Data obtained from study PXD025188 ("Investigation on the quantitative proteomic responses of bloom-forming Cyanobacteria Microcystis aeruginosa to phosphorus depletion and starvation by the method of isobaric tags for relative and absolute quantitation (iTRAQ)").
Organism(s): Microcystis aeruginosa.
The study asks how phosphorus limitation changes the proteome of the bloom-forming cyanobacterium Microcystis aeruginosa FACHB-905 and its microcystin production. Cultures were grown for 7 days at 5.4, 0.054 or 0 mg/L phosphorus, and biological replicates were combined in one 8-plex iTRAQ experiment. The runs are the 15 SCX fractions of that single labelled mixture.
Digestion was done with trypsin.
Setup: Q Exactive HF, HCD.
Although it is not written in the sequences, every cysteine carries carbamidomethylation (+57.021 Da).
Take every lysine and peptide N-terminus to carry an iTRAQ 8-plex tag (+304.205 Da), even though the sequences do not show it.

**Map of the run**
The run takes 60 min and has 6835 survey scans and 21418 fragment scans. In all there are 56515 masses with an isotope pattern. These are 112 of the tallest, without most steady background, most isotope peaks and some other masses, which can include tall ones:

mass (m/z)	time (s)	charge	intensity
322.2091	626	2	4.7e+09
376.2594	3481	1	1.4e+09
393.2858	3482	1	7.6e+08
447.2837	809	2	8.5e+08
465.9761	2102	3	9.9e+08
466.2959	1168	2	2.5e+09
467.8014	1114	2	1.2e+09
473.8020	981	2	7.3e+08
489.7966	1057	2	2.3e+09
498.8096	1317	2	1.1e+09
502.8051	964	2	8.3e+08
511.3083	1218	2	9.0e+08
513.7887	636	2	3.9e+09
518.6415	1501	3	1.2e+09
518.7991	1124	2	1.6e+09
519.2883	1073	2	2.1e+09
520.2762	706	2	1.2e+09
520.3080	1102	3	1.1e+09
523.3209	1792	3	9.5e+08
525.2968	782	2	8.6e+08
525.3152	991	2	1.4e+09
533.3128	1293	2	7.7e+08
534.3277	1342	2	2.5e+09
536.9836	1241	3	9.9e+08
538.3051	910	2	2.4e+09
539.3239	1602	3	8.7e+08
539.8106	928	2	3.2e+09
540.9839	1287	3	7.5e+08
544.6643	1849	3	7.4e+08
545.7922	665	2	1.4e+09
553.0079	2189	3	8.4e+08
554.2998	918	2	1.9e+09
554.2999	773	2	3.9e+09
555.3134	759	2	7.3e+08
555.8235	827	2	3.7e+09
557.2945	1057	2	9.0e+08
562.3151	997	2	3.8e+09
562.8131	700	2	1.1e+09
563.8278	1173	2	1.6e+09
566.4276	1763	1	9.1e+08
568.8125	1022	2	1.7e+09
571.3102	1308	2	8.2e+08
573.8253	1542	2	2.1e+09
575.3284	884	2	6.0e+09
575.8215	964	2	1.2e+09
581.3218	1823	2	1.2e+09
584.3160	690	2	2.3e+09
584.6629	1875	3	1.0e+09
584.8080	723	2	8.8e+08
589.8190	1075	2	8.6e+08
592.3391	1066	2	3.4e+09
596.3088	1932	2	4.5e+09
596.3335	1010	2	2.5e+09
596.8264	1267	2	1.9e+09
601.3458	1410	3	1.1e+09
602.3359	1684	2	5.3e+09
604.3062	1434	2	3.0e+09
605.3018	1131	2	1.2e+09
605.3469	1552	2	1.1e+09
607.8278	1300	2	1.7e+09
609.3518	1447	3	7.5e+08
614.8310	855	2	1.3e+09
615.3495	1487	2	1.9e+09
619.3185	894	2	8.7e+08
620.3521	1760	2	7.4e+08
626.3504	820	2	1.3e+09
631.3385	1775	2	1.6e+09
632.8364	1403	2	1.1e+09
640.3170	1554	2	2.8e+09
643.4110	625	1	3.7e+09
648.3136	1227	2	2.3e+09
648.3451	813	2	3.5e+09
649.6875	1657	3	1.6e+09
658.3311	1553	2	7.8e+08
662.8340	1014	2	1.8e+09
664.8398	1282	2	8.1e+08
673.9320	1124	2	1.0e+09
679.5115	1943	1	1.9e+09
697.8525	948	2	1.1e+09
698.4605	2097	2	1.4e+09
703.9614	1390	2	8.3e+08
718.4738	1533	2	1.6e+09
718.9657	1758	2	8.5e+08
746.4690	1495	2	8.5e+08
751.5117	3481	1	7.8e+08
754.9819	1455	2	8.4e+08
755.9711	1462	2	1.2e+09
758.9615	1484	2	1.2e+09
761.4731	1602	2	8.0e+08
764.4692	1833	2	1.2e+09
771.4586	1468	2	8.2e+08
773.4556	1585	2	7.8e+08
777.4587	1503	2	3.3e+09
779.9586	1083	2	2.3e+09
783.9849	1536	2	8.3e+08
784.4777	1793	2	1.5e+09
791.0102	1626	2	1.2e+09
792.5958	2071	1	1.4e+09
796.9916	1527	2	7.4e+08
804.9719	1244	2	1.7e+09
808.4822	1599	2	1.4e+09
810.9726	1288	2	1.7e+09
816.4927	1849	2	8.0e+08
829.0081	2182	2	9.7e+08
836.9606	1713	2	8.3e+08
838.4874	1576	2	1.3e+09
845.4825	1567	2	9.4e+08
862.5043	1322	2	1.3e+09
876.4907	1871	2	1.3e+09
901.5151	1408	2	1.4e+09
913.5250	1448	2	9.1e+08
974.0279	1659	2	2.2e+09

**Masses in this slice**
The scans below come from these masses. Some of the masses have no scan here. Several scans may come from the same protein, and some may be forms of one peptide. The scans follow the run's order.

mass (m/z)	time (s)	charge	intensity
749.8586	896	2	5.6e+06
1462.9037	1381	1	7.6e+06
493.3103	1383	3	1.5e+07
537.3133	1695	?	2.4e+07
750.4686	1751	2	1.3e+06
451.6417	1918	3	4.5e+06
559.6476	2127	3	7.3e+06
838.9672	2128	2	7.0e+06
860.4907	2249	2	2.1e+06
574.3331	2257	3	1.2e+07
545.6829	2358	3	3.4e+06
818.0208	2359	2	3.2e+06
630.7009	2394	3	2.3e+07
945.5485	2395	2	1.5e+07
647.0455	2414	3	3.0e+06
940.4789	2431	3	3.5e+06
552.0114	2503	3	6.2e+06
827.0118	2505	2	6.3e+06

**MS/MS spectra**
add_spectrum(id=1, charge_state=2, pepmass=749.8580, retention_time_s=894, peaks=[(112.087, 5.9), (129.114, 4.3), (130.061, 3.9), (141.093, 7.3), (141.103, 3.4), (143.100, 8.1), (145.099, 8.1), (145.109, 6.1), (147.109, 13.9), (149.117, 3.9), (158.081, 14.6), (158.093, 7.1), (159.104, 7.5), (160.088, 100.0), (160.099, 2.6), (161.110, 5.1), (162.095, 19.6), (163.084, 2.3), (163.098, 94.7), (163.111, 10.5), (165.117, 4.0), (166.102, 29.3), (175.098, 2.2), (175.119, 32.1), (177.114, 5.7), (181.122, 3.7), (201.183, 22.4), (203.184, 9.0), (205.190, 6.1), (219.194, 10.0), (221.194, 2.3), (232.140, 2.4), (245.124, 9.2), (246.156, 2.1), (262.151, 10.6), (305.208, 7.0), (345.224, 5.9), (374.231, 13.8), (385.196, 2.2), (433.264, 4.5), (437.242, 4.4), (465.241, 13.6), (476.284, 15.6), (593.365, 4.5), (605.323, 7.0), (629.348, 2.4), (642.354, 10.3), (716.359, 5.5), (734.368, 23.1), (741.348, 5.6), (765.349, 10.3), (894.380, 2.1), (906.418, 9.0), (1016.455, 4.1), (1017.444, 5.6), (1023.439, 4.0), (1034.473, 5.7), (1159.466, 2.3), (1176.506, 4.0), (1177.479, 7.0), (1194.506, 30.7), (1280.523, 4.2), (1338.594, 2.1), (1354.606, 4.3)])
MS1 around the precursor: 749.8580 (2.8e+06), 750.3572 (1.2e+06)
Assigned peaks: 175.119 y1 +R, 262.151 y2 +S, 476.284 y4 +TL, 605.323 y5 +E, 734.368 y6 +E, 906.418 y8 +GD, 1034.473 y9 +Q, 465.241 b1 +C, 765.349 b4 +QGD, 894.380 b5 +E, 1023.439 b6 +E, 158.093 y1-NH3, 245.124 y2-NH3, 716.359 y6-H2O, 1016.455 y9-H2O, 1017.444 y9-NH3, 437.242 a1, 741.348 parent-NH3 2+, 112.087 imm R-NH3, 129.114 imm R
Best candidate: CQGDEETLSR [confident, 99%]
From: Malonyl CoA-acyl carrier protein transacylase (fabD, B0JXE1)

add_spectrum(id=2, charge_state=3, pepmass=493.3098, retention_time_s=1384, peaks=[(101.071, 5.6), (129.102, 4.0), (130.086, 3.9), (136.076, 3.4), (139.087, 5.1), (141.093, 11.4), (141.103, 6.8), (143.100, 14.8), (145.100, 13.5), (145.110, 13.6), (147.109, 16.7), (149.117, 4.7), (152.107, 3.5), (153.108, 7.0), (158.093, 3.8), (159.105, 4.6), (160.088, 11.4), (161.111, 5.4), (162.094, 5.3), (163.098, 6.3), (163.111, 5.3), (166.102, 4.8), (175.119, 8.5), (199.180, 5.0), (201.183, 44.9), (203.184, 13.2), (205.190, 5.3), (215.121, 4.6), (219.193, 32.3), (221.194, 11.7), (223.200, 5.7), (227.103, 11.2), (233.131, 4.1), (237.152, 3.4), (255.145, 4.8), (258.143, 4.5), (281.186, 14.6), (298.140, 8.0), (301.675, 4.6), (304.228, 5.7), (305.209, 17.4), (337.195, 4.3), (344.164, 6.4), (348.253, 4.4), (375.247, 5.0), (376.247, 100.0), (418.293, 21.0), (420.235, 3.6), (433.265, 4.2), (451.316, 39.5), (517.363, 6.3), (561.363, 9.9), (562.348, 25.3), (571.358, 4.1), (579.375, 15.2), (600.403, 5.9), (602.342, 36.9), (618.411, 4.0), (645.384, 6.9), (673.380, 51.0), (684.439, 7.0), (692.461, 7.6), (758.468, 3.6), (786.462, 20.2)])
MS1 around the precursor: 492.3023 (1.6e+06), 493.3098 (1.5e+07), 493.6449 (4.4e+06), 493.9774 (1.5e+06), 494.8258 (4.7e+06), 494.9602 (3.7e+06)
Assigned peaks: 451.316 y1 +K, 579.375 y2 +Q, 692.461 y3 +I, 376.247 b1 +A, 602.342 b3 +PE, 673.380 b4 +A, 786.462 b5 +L, 561.363 y2-H2O, 562.348 y2-NH3, 348.253 a1, 645.384 a4, 758.468 a5, 298.140 int(PEA), 101.071 imm Q, 305.209 tag ion
Best candidate: APEALIQK [confident, 99%]
From: Valine--tRNA ligase (valS, B0JL75)

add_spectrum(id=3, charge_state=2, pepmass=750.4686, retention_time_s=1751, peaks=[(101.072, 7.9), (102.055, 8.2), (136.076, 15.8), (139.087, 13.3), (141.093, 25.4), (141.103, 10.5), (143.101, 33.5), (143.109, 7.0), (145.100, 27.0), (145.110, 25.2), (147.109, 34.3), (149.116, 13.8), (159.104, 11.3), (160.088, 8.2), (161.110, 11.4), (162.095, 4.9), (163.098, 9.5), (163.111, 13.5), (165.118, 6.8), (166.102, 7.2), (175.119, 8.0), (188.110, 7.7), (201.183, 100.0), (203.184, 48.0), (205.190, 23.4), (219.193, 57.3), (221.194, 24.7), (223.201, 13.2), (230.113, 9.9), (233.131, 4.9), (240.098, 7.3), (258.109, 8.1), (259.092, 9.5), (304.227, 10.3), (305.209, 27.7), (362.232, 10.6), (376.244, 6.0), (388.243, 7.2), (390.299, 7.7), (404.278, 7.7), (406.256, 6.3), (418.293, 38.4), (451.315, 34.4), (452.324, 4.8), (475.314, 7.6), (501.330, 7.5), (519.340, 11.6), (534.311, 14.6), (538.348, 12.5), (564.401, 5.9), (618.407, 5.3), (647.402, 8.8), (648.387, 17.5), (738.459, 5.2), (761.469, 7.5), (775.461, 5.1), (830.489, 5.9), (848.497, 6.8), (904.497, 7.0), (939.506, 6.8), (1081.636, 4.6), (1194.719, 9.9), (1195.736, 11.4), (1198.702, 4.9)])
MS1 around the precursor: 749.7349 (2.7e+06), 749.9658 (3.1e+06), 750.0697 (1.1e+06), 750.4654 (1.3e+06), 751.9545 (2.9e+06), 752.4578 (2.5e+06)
Assigned peaks: 451.315 y1 +K, 538.348 y2 +S, 738.459 y4 +SL, 1081.636 y7 +TEL, 418.293 b1 +L, 519.340 b2 +T, 648.387 b3 +E, 761.469 b4 +L, 848.497 b5 +S, 501.330 b2-H2O, 830.489 b5-H2O, 390.299 a1, 102.055 imm E, 305.209 tag ion
Best candidate: LTELSLSK via the M+1 peak [confident, 99%]
From: CRISPR-associated protein Csc1 (MAE_30720, B0JKV5)

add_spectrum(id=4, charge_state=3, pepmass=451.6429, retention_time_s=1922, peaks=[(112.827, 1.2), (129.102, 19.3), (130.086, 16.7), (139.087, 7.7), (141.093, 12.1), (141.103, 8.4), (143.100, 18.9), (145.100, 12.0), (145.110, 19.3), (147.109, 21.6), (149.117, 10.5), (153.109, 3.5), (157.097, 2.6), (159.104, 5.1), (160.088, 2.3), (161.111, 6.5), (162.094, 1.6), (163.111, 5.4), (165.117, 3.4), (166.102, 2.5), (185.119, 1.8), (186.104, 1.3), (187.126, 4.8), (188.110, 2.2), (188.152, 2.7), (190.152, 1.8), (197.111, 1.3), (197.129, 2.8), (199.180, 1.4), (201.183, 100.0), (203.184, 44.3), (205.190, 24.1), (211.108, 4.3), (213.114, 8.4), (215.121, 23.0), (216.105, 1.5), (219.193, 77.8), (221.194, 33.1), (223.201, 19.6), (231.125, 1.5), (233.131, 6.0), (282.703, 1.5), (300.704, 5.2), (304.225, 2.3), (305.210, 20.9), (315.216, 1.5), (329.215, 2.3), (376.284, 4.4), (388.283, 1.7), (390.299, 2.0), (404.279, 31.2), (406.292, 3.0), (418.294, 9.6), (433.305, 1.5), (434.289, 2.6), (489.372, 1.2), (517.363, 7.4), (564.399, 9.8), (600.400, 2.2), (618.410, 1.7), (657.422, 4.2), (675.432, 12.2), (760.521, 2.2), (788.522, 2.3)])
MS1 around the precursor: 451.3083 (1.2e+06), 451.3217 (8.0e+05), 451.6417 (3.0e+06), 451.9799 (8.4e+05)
Assigned peaks: 564.399 y2 +IK, 282.703 y2 2+, 404.279 b1 +V, 517.363 b2 +L, 618.410 b3 +T, 675.432 b4 +G, 788.522 b5 +L, 433.305 y1-H2O, 434.289 y1-NH3, 600.400 b3-H2O, 657.422 b4-H2O, 376.284 a1, 489.372 a2, 760.521 a5, 305.210 tag ion
Best candidate: VLTGLIK via the M+1 peak [tentative, 55%] or something else [tentative, 45%]
From: Malonyl CoA-acyl carrier protein transacylase (fabD, B0JXE1), if the peptide is right

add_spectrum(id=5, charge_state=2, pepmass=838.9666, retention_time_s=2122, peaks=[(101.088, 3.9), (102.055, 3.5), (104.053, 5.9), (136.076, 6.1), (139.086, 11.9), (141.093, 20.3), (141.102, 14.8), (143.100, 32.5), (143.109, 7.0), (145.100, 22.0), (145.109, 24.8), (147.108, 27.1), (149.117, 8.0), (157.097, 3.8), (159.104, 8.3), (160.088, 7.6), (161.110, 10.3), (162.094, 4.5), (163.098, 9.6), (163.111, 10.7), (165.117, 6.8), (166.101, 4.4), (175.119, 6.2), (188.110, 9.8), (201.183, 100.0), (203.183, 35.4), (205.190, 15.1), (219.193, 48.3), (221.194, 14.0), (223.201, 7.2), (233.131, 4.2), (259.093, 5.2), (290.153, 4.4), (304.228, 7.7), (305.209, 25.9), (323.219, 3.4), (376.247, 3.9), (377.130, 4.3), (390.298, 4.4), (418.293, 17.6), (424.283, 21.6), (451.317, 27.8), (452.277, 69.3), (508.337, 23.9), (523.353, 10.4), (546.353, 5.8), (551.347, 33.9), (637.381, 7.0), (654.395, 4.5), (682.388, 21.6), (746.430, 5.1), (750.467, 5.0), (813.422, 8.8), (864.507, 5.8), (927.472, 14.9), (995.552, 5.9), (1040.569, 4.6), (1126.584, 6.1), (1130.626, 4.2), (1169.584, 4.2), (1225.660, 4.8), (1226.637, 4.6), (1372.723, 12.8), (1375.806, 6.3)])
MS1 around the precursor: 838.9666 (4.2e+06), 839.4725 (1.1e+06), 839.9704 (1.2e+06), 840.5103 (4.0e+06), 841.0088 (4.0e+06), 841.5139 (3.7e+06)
Assigned peaks: 451.317 y1 +K, 508.337 y2 +G, 637.381 y3 +E, 750.467 y4 +L, 864.507 y5 +N, 995.552 y6 +M, 1126.584 y7 +M, 1225.660 y8 +V, 452.277 b1 +F, 551.347 b2 +V, 682.388 b3 +M, 813.422 b4 +M, 927.472 b5 +N, 1040.569 b6 +L, 1169.584 b7 +E, 1226.637 b8 +G, 424.283 a1, 523.353 a2, 654.395 a3, 377.130 int(MMN), 102.055 imm E, 104.053 imm M
Best candidate: FVMMNLEGK [confident, 99%]
From: Valine--tRNA ligase (valS, B0JL75)

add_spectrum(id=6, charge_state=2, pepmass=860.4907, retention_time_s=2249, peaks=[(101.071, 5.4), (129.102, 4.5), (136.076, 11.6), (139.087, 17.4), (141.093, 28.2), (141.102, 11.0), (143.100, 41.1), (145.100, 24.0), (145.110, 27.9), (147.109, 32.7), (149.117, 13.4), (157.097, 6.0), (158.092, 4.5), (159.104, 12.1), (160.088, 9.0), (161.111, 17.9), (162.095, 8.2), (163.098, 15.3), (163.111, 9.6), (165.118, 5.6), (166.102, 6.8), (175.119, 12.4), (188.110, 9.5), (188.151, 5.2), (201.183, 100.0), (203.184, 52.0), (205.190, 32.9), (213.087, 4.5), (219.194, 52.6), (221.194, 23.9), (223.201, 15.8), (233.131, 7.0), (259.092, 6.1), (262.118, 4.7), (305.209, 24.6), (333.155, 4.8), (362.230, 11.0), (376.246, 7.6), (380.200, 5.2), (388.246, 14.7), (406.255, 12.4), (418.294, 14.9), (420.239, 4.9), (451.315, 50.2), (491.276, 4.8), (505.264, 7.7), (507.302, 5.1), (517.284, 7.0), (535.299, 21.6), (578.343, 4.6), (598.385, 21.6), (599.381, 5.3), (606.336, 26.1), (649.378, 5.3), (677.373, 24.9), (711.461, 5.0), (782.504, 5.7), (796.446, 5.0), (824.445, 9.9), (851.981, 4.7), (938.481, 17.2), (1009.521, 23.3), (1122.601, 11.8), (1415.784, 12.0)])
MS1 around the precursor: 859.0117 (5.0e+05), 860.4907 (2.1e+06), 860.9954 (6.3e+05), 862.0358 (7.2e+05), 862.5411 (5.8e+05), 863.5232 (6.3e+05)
Assigned peaks: 451.315 y1 +K, 598.385 y2 +F, 711.461 y3 +I, 782.504 y4 +A, 406.255 b1 +T, 535.299 b2 +E, 606.336 b3 +A, 677.373 b4 +A, 824.445 b5 +F, 938.481 b6 +N, 1009.521 b7 +A, 1122.601 b8 +I, 517.284 b2-H2O, 507.302 a2, 578.343 a3, 649.378 a4, 796.446 a5, 851.981 parent-NH3 2+, 333.155 int(AFN), 305.209 tag ion
Best candidate: TEAAFNAIFK [confident, 99%]
From: Tetratricopeptide TPR_2 (MAE_53600, B0JYE4)

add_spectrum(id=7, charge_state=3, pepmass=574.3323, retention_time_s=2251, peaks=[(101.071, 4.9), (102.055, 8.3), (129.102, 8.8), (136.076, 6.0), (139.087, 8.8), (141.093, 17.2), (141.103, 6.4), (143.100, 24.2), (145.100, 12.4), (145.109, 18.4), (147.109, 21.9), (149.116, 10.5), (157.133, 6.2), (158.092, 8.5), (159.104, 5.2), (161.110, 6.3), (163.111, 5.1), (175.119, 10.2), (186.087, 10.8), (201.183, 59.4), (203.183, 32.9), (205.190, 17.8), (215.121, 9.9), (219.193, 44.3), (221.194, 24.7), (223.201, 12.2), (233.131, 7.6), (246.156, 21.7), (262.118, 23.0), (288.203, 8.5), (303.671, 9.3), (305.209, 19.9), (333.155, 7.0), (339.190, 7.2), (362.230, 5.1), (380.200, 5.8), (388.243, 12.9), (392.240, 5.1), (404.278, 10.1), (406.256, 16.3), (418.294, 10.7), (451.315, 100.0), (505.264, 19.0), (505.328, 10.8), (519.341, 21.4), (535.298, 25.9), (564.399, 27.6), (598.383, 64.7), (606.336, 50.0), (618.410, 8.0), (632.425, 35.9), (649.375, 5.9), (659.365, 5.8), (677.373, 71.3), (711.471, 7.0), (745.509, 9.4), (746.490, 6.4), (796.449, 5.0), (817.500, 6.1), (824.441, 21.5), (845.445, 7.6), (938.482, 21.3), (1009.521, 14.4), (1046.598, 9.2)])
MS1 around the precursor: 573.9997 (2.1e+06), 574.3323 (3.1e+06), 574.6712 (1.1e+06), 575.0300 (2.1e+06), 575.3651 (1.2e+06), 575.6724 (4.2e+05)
Assigned peaks: 451.315 y1 +K, 598.383 y2 +F, 711.471 y3 +I, 406.256 b1 +T, 535.298 b2 +E, 606.336 b3 +A, 677.373 b4 +A, 824.441 b5 +F, 938.482 b6 +N, 1009.521 b7 +A, 659.365 b4-H2O, 649.375 a4, 796.449 a5, 333.155 int(AFN), 102.055 imm E, 305.209 tag ion
Best candidate: TEAAFNAIFK via the M+1 peak [confident, 99%]
From: Tetratricopeptide TPR_2 (MAE_53600, B0JYE4)

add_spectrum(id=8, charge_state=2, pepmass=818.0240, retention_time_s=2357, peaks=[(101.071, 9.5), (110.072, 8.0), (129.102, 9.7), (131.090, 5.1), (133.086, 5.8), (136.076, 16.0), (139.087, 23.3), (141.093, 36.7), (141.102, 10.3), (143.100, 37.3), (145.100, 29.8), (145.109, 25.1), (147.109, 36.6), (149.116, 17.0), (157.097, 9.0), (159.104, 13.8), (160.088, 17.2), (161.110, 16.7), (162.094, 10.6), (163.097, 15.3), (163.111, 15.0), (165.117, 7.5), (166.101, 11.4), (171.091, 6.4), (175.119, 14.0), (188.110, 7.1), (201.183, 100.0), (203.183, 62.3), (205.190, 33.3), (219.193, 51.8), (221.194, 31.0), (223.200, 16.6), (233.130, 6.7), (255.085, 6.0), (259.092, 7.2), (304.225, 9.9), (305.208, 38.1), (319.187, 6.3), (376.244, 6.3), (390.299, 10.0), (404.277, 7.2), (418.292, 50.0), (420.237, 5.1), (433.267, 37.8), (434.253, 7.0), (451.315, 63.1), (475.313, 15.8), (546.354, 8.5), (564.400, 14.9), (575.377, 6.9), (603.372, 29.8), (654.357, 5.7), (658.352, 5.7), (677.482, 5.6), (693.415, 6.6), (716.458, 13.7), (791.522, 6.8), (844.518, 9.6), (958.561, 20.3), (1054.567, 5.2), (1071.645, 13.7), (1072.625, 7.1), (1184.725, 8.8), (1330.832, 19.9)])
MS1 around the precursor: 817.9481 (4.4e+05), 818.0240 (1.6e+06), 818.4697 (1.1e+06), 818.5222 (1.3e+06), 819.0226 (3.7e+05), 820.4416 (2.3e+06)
Assigned peaks: 451.315 y1 +K, 564.400 y2 +L, 677.482 y3 +L, 791.522 y4 +N, 418.292 b1 +L, 475.313 b2 +G, 603.372 b3 +Q, 716.458 b4 +L, 844.518 b5 +Q, 958.561 b6 +N, 1071.645 b7 +L, 1184.725 b8 +L, 390.299 a1, 575.377 a3, 101.071 imm Q
Best candidate: LGQLQNLLK [confident, 99%]
From: NAD/GMP synthase domain-containing protein (MAE_02020, B0JM07)

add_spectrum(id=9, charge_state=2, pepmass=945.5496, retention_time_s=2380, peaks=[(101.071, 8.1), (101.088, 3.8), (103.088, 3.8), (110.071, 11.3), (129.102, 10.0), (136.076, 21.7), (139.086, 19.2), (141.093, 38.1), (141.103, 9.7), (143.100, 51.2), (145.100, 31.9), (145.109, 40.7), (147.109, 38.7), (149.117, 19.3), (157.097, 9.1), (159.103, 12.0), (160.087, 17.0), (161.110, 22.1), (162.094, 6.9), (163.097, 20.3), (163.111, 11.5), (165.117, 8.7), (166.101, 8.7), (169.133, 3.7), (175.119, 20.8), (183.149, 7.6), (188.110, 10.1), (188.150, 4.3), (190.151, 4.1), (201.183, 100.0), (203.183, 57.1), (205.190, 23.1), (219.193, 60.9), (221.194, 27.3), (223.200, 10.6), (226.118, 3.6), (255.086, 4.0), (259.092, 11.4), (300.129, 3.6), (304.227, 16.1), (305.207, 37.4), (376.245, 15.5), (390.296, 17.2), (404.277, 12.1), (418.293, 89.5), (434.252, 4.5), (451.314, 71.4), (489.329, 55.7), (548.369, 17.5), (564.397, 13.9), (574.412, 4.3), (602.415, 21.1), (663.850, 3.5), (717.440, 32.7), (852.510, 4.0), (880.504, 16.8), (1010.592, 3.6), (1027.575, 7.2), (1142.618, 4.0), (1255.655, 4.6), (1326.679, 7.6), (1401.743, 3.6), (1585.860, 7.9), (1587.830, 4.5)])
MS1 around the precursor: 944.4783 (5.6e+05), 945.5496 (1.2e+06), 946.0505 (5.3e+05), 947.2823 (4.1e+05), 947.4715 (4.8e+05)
Assigned peaks: 451.314 y1 +K, 564.397 y2 +L, 1010.592 y6, 1401.743 y9 +LDY, 418.293 b1 +L, 489.329 b2 +A, 602.415 b3 +L, 717.440 b4 +D, 880.504 b5 +Y, 1027.575 b6 +F, 1255.655 b8 +NN, 1326.679 b9 +A, 390.296 a1, 574.412 a3, 852.510 a5, 300.129 int(NNA), 136.076 imm Y
Best candidate: LALDYFNNALK [confident, 99%]
From: Tetratricopeptide TPR_2 (MAE_53600, B0JYE4)

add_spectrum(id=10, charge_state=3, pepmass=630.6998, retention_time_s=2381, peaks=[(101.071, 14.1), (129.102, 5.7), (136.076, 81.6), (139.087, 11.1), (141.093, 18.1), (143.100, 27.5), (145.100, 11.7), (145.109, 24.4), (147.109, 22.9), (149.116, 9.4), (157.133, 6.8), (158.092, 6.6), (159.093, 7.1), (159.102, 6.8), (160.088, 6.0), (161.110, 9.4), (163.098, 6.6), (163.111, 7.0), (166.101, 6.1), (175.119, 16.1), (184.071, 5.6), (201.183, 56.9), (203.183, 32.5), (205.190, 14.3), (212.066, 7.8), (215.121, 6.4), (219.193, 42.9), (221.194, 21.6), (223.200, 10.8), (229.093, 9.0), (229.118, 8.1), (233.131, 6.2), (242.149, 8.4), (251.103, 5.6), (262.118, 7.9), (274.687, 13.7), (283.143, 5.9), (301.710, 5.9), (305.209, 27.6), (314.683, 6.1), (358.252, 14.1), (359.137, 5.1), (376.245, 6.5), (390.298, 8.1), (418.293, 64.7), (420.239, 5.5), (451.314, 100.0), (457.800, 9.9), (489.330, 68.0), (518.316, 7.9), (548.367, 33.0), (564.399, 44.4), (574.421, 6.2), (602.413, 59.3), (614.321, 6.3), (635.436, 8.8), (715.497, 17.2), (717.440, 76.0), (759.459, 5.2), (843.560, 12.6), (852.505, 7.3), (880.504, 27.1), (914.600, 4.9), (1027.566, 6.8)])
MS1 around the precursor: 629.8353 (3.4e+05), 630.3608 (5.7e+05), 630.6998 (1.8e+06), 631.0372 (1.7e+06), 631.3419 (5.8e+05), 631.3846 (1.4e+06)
Same neutral mass as scan 9, in a different charge state and at about the same time. Shared peaks include that scan's b1, b2, b3, b4, b5, b6, y1 and y2.
Assigned peaks: 451.314 y1 +K, 564.399 y2 +L, 635.436 y3 +A, 418.293 b1 +L, 489.330 b2 +A, 602.413 b3 +L, 717.440 b4 +D, 880.504 b5 +Y, 1027.566 b6 +F, 390.298 a1, 574.421 a3, 852.505 a5, 229.093 int(NN), 229.118 int(LD), 262.118 int(FN), 136.076 imm Y, 305.209 tag ion
Best candidate: LALDYFNNALK [confident, 99%]
From: Tetratricopeptide TPR_2 (MAE_53600, B0JYE4)

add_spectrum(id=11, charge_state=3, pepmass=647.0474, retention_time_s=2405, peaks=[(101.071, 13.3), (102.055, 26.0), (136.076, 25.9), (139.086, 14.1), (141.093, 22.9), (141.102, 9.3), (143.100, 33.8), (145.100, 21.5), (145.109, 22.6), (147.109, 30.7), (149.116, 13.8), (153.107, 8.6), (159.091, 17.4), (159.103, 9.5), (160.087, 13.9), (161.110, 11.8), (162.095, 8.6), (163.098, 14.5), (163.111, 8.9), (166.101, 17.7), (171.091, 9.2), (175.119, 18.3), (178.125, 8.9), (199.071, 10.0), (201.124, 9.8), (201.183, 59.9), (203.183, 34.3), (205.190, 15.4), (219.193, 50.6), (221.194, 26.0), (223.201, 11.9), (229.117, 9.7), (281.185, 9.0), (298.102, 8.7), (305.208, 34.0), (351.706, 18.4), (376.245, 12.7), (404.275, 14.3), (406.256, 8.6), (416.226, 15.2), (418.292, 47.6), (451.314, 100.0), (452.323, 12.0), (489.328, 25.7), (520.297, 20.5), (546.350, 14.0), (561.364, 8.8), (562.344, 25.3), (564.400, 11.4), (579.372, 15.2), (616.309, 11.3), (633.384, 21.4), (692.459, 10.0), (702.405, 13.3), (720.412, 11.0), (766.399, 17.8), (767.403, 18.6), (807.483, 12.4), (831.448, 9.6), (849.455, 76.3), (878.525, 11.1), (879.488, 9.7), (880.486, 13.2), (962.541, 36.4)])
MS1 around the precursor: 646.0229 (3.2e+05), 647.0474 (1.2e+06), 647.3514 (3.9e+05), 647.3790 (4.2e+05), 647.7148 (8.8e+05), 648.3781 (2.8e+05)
Assigned peaks: 451.314 y1 +K, 579.372 y2 +Q, 692.459 y3 +L, 807.483 y4 +D, 878.525 y5 +A, 406.256 b1 +T, 520.297 b2 +N, 633.384 b3 +L, 720.412 b4 +S, 849.455 b5 +E, 962.541 b6 +L, 561.364 y2-H2O, 562.344 y2-NH3, 702.405 b4-H2O, 831.448 b5-H2O, 101.071 imm Q, 102.055 imm E, 305.208 tag ion
Best candidate: TNLSELVADLQK [confident, 99%]
From: NAD/GMP synthase domain-containing protein (MAE_02020, B0JM07)

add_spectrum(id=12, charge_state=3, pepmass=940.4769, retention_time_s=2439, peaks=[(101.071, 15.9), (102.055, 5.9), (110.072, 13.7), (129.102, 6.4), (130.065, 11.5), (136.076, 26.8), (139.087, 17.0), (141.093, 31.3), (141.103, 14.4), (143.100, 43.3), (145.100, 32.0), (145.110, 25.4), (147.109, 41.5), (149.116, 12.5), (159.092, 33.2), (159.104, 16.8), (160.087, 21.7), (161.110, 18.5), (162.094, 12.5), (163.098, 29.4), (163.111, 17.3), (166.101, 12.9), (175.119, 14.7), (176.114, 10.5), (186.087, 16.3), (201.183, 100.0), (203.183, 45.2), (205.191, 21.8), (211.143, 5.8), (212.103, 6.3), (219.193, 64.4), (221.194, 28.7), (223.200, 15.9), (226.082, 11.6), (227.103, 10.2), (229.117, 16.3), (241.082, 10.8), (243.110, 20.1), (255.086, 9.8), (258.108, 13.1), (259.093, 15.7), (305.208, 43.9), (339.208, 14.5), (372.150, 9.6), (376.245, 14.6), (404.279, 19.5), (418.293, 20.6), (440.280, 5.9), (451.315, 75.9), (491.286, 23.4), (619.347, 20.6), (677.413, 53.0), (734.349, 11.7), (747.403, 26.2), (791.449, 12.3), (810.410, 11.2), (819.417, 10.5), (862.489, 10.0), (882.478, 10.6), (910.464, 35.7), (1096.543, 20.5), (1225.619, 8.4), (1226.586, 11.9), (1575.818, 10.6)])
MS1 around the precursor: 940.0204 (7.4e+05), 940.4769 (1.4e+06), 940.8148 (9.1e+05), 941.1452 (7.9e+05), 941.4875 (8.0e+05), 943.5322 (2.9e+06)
Assigned peaks: 451.315 y1 +K, 677.413 y3 +PE, 339.208 y3 2+, 791.449 y4 +N, 862.489 y5 +A, 491.286 b1 +W, 619.347 b2 +Q, 747.403 b3 +Q, 910.464 b4 +Y, 1096.543 b5 +W, 372.150 int(ENQ), 101.071 imm Q, 102.055 imm E, 136.076 imm Y, 159.092 imm W, 305.208 tag ion
Best candidate: WQQYWENQEIFTANPEK [confident, 99%]
From: Valine--tRNA ligase (valS, B0JL75)

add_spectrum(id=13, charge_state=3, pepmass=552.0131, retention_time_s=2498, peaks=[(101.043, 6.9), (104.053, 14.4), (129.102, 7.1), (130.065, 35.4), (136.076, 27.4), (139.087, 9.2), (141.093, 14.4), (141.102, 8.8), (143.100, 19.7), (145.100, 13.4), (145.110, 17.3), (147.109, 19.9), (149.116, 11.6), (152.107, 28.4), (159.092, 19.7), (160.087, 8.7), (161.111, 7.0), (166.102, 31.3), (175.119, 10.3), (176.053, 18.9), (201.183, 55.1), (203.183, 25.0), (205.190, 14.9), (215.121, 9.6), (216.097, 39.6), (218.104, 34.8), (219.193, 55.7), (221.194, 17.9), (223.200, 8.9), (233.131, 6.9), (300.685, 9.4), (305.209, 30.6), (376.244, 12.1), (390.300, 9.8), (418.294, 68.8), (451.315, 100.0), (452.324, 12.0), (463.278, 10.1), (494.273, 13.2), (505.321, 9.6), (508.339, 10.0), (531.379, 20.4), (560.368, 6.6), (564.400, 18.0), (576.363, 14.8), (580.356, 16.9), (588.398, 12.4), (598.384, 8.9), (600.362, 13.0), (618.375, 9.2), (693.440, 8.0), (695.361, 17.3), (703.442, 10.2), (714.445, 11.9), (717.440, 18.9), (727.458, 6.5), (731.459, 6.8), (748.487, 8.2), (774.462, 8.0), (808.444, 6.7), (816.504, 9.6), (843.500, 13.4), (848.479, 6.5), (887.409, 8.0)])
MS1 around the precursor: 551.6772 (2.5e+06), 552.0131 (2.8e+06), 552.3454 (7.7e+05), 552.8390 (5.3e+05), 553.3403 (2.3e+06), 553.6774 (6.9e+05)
Assigned peaks: 451.315 y1 +K, 580.356 y2 +E, 693.440 y3 +L, 418.294 b1 +I, 531.379 b2 +L, 588.398 b3 +G, 843.500 b5-H2O, 390.300 a1, 159.092 imm W, 305.209 tag ion
Best candidate: ILGWSVLEK via the M+1 peak [confident, 99%]
From: Malonyl CoA-acyl carrier protein transacylase (fabD, B0JXE1)

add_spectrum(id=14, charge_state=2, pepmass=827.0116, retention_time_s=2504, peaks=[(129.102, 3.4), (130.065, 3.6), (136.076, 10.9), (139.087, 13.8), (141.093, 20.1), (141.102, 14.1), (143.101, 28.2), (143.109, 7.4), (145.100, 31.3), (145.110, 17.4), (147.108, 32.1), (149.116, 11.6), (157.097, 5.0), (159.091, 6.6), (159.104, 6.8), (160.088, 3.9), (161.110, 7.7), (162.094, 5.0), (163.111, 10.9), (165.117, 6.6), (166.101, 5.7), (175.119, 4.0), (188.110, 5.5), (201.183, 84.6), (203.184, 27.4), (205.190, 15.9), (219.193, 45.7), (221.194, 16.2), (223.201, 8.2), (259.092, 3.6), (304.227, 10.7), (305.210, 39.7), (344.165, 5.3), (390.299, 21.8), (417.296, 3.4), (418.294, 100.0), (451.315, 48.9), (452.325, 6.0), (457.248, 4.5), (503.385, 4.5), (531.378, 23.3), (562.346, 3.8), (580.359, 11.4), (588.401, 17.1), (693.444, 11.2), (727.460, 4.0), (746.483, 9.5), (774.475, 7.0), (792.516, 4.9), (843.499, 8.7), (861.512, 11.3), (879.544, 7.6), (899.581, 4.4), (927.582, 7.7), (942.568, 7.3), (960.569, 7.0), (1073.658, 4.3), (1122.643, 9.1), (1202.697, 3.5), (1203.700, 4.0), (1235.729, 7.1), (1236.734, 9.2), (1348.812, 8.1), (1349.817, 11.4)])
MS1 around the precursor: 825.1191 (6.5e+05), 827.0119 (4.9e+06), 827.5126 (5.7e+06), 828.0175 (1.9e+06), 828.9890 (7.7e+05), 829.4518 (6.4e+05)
Assigned peaks: 451.315 y1 +K, 580.359 y2 +E, 693.444 y3 +L, 792.516 y4 +V, 879.544 y5 +S, 1122.643 y7 +GW, 1235.729 y8 +L, 418.294 b1 +I, 531.378 b2 +L, 588.401 b3 +G, 774.475 b4 +W, 861.512 b5 +S, 960.569 b6 +V, 1073.658 b7 +L, 1202.697 b8 +E, 562.346 y2-H2O, 843.499 b5-H2O, 942.568 b6-H2O, 390.299 a1, 503.385 a2, 746.483 a4, 159.091 imm W, 305.210 tag ion, 1203.700 b8 iso1, 1236.734 y8 iso1
Best candidate: ILGWSVLEK [confident, 99%]
From: Malonyl CoA-acyl carrier protein transacylase (fabD, B0JXE1)

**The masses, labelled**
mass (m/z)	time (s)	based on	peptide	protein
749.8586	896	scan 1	CQGDEETLSR	fabD
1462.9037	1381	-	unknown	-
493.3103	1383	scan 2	APEALIQK	valS
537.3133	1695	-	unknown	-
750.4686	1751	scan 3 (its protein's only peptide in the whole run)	LTELSLSK via the M+1 peak	CRISPR-associated protein Csc1 (B0JKV5) (rests on one peptide)
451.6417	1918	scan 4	VLTGLIK via the M+1 peak (uncertain)	fabD, if the peptide is right
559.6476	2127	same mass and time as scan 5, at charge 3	FVMMNLEGK	valS
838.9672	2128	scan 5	FVMMNLEGK	valS
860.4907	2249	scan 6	TEAAFNAIFK	Tetratricopeptide TPR_2 (B0JYE4)
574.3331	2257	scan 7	TEAAFNAIFK via the M+1 peak	Tetratricopeptide TPR_2 (B0JYE4)
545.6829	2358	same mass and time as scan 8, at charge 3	LGQLQNLLK	NAD/GMP synthase domain-containing protein (B0JM07)
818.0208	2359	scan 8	LGQLQNLLK	NAD/GMP synthase domain-containing protein (B0JM07)
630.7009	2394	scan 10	LALDYFNNALK	Tetratricopeptide TPR_2 (B0JYE4)
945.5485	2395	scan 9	LALDYFNNALK	Tetratricopeptide TPR_2 (B0JYE4)
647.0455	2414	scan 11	TNLSELVADLQK	NAD/GMP synthase domain-containing protein (B0JM07)
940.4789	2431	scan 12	WQQYWENQEIFTANPEK	valS
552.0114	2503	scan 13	ILGWSVLEK via the M+1 peak	fabD
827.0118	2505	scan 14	ILGWSVLEK	fabD

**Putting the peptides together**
- Scans 1, 13 and 14: 2 peptides of Malonyl CoA-acyl carrier protein transacylase (fabD, B0JXE1). These scans cover residues 37-55 of its 308 residues. Scan 4 may belong here too.
- Scans 2, 5 and 12: 3 peptides of Valine--tRNA ligase (valS, B0JL75). These scans cover residues 18-34, 607-615 and 876-883 of its 906 residues.
- Scans 6, 7, 9 and 10: 2 peptides of Tetratricopeptide TPR_2 (MAE_53600, B0JYE4). These scans cover residues 47-56 and 261-271 of its 304 residues.
- Scans 8 and 11: 2 peptides of NAD/GMP synthase domain-containing protein (MAE_02020, B0JM07). These scans cover residues 9-17 and 236-247 of its 269 residues.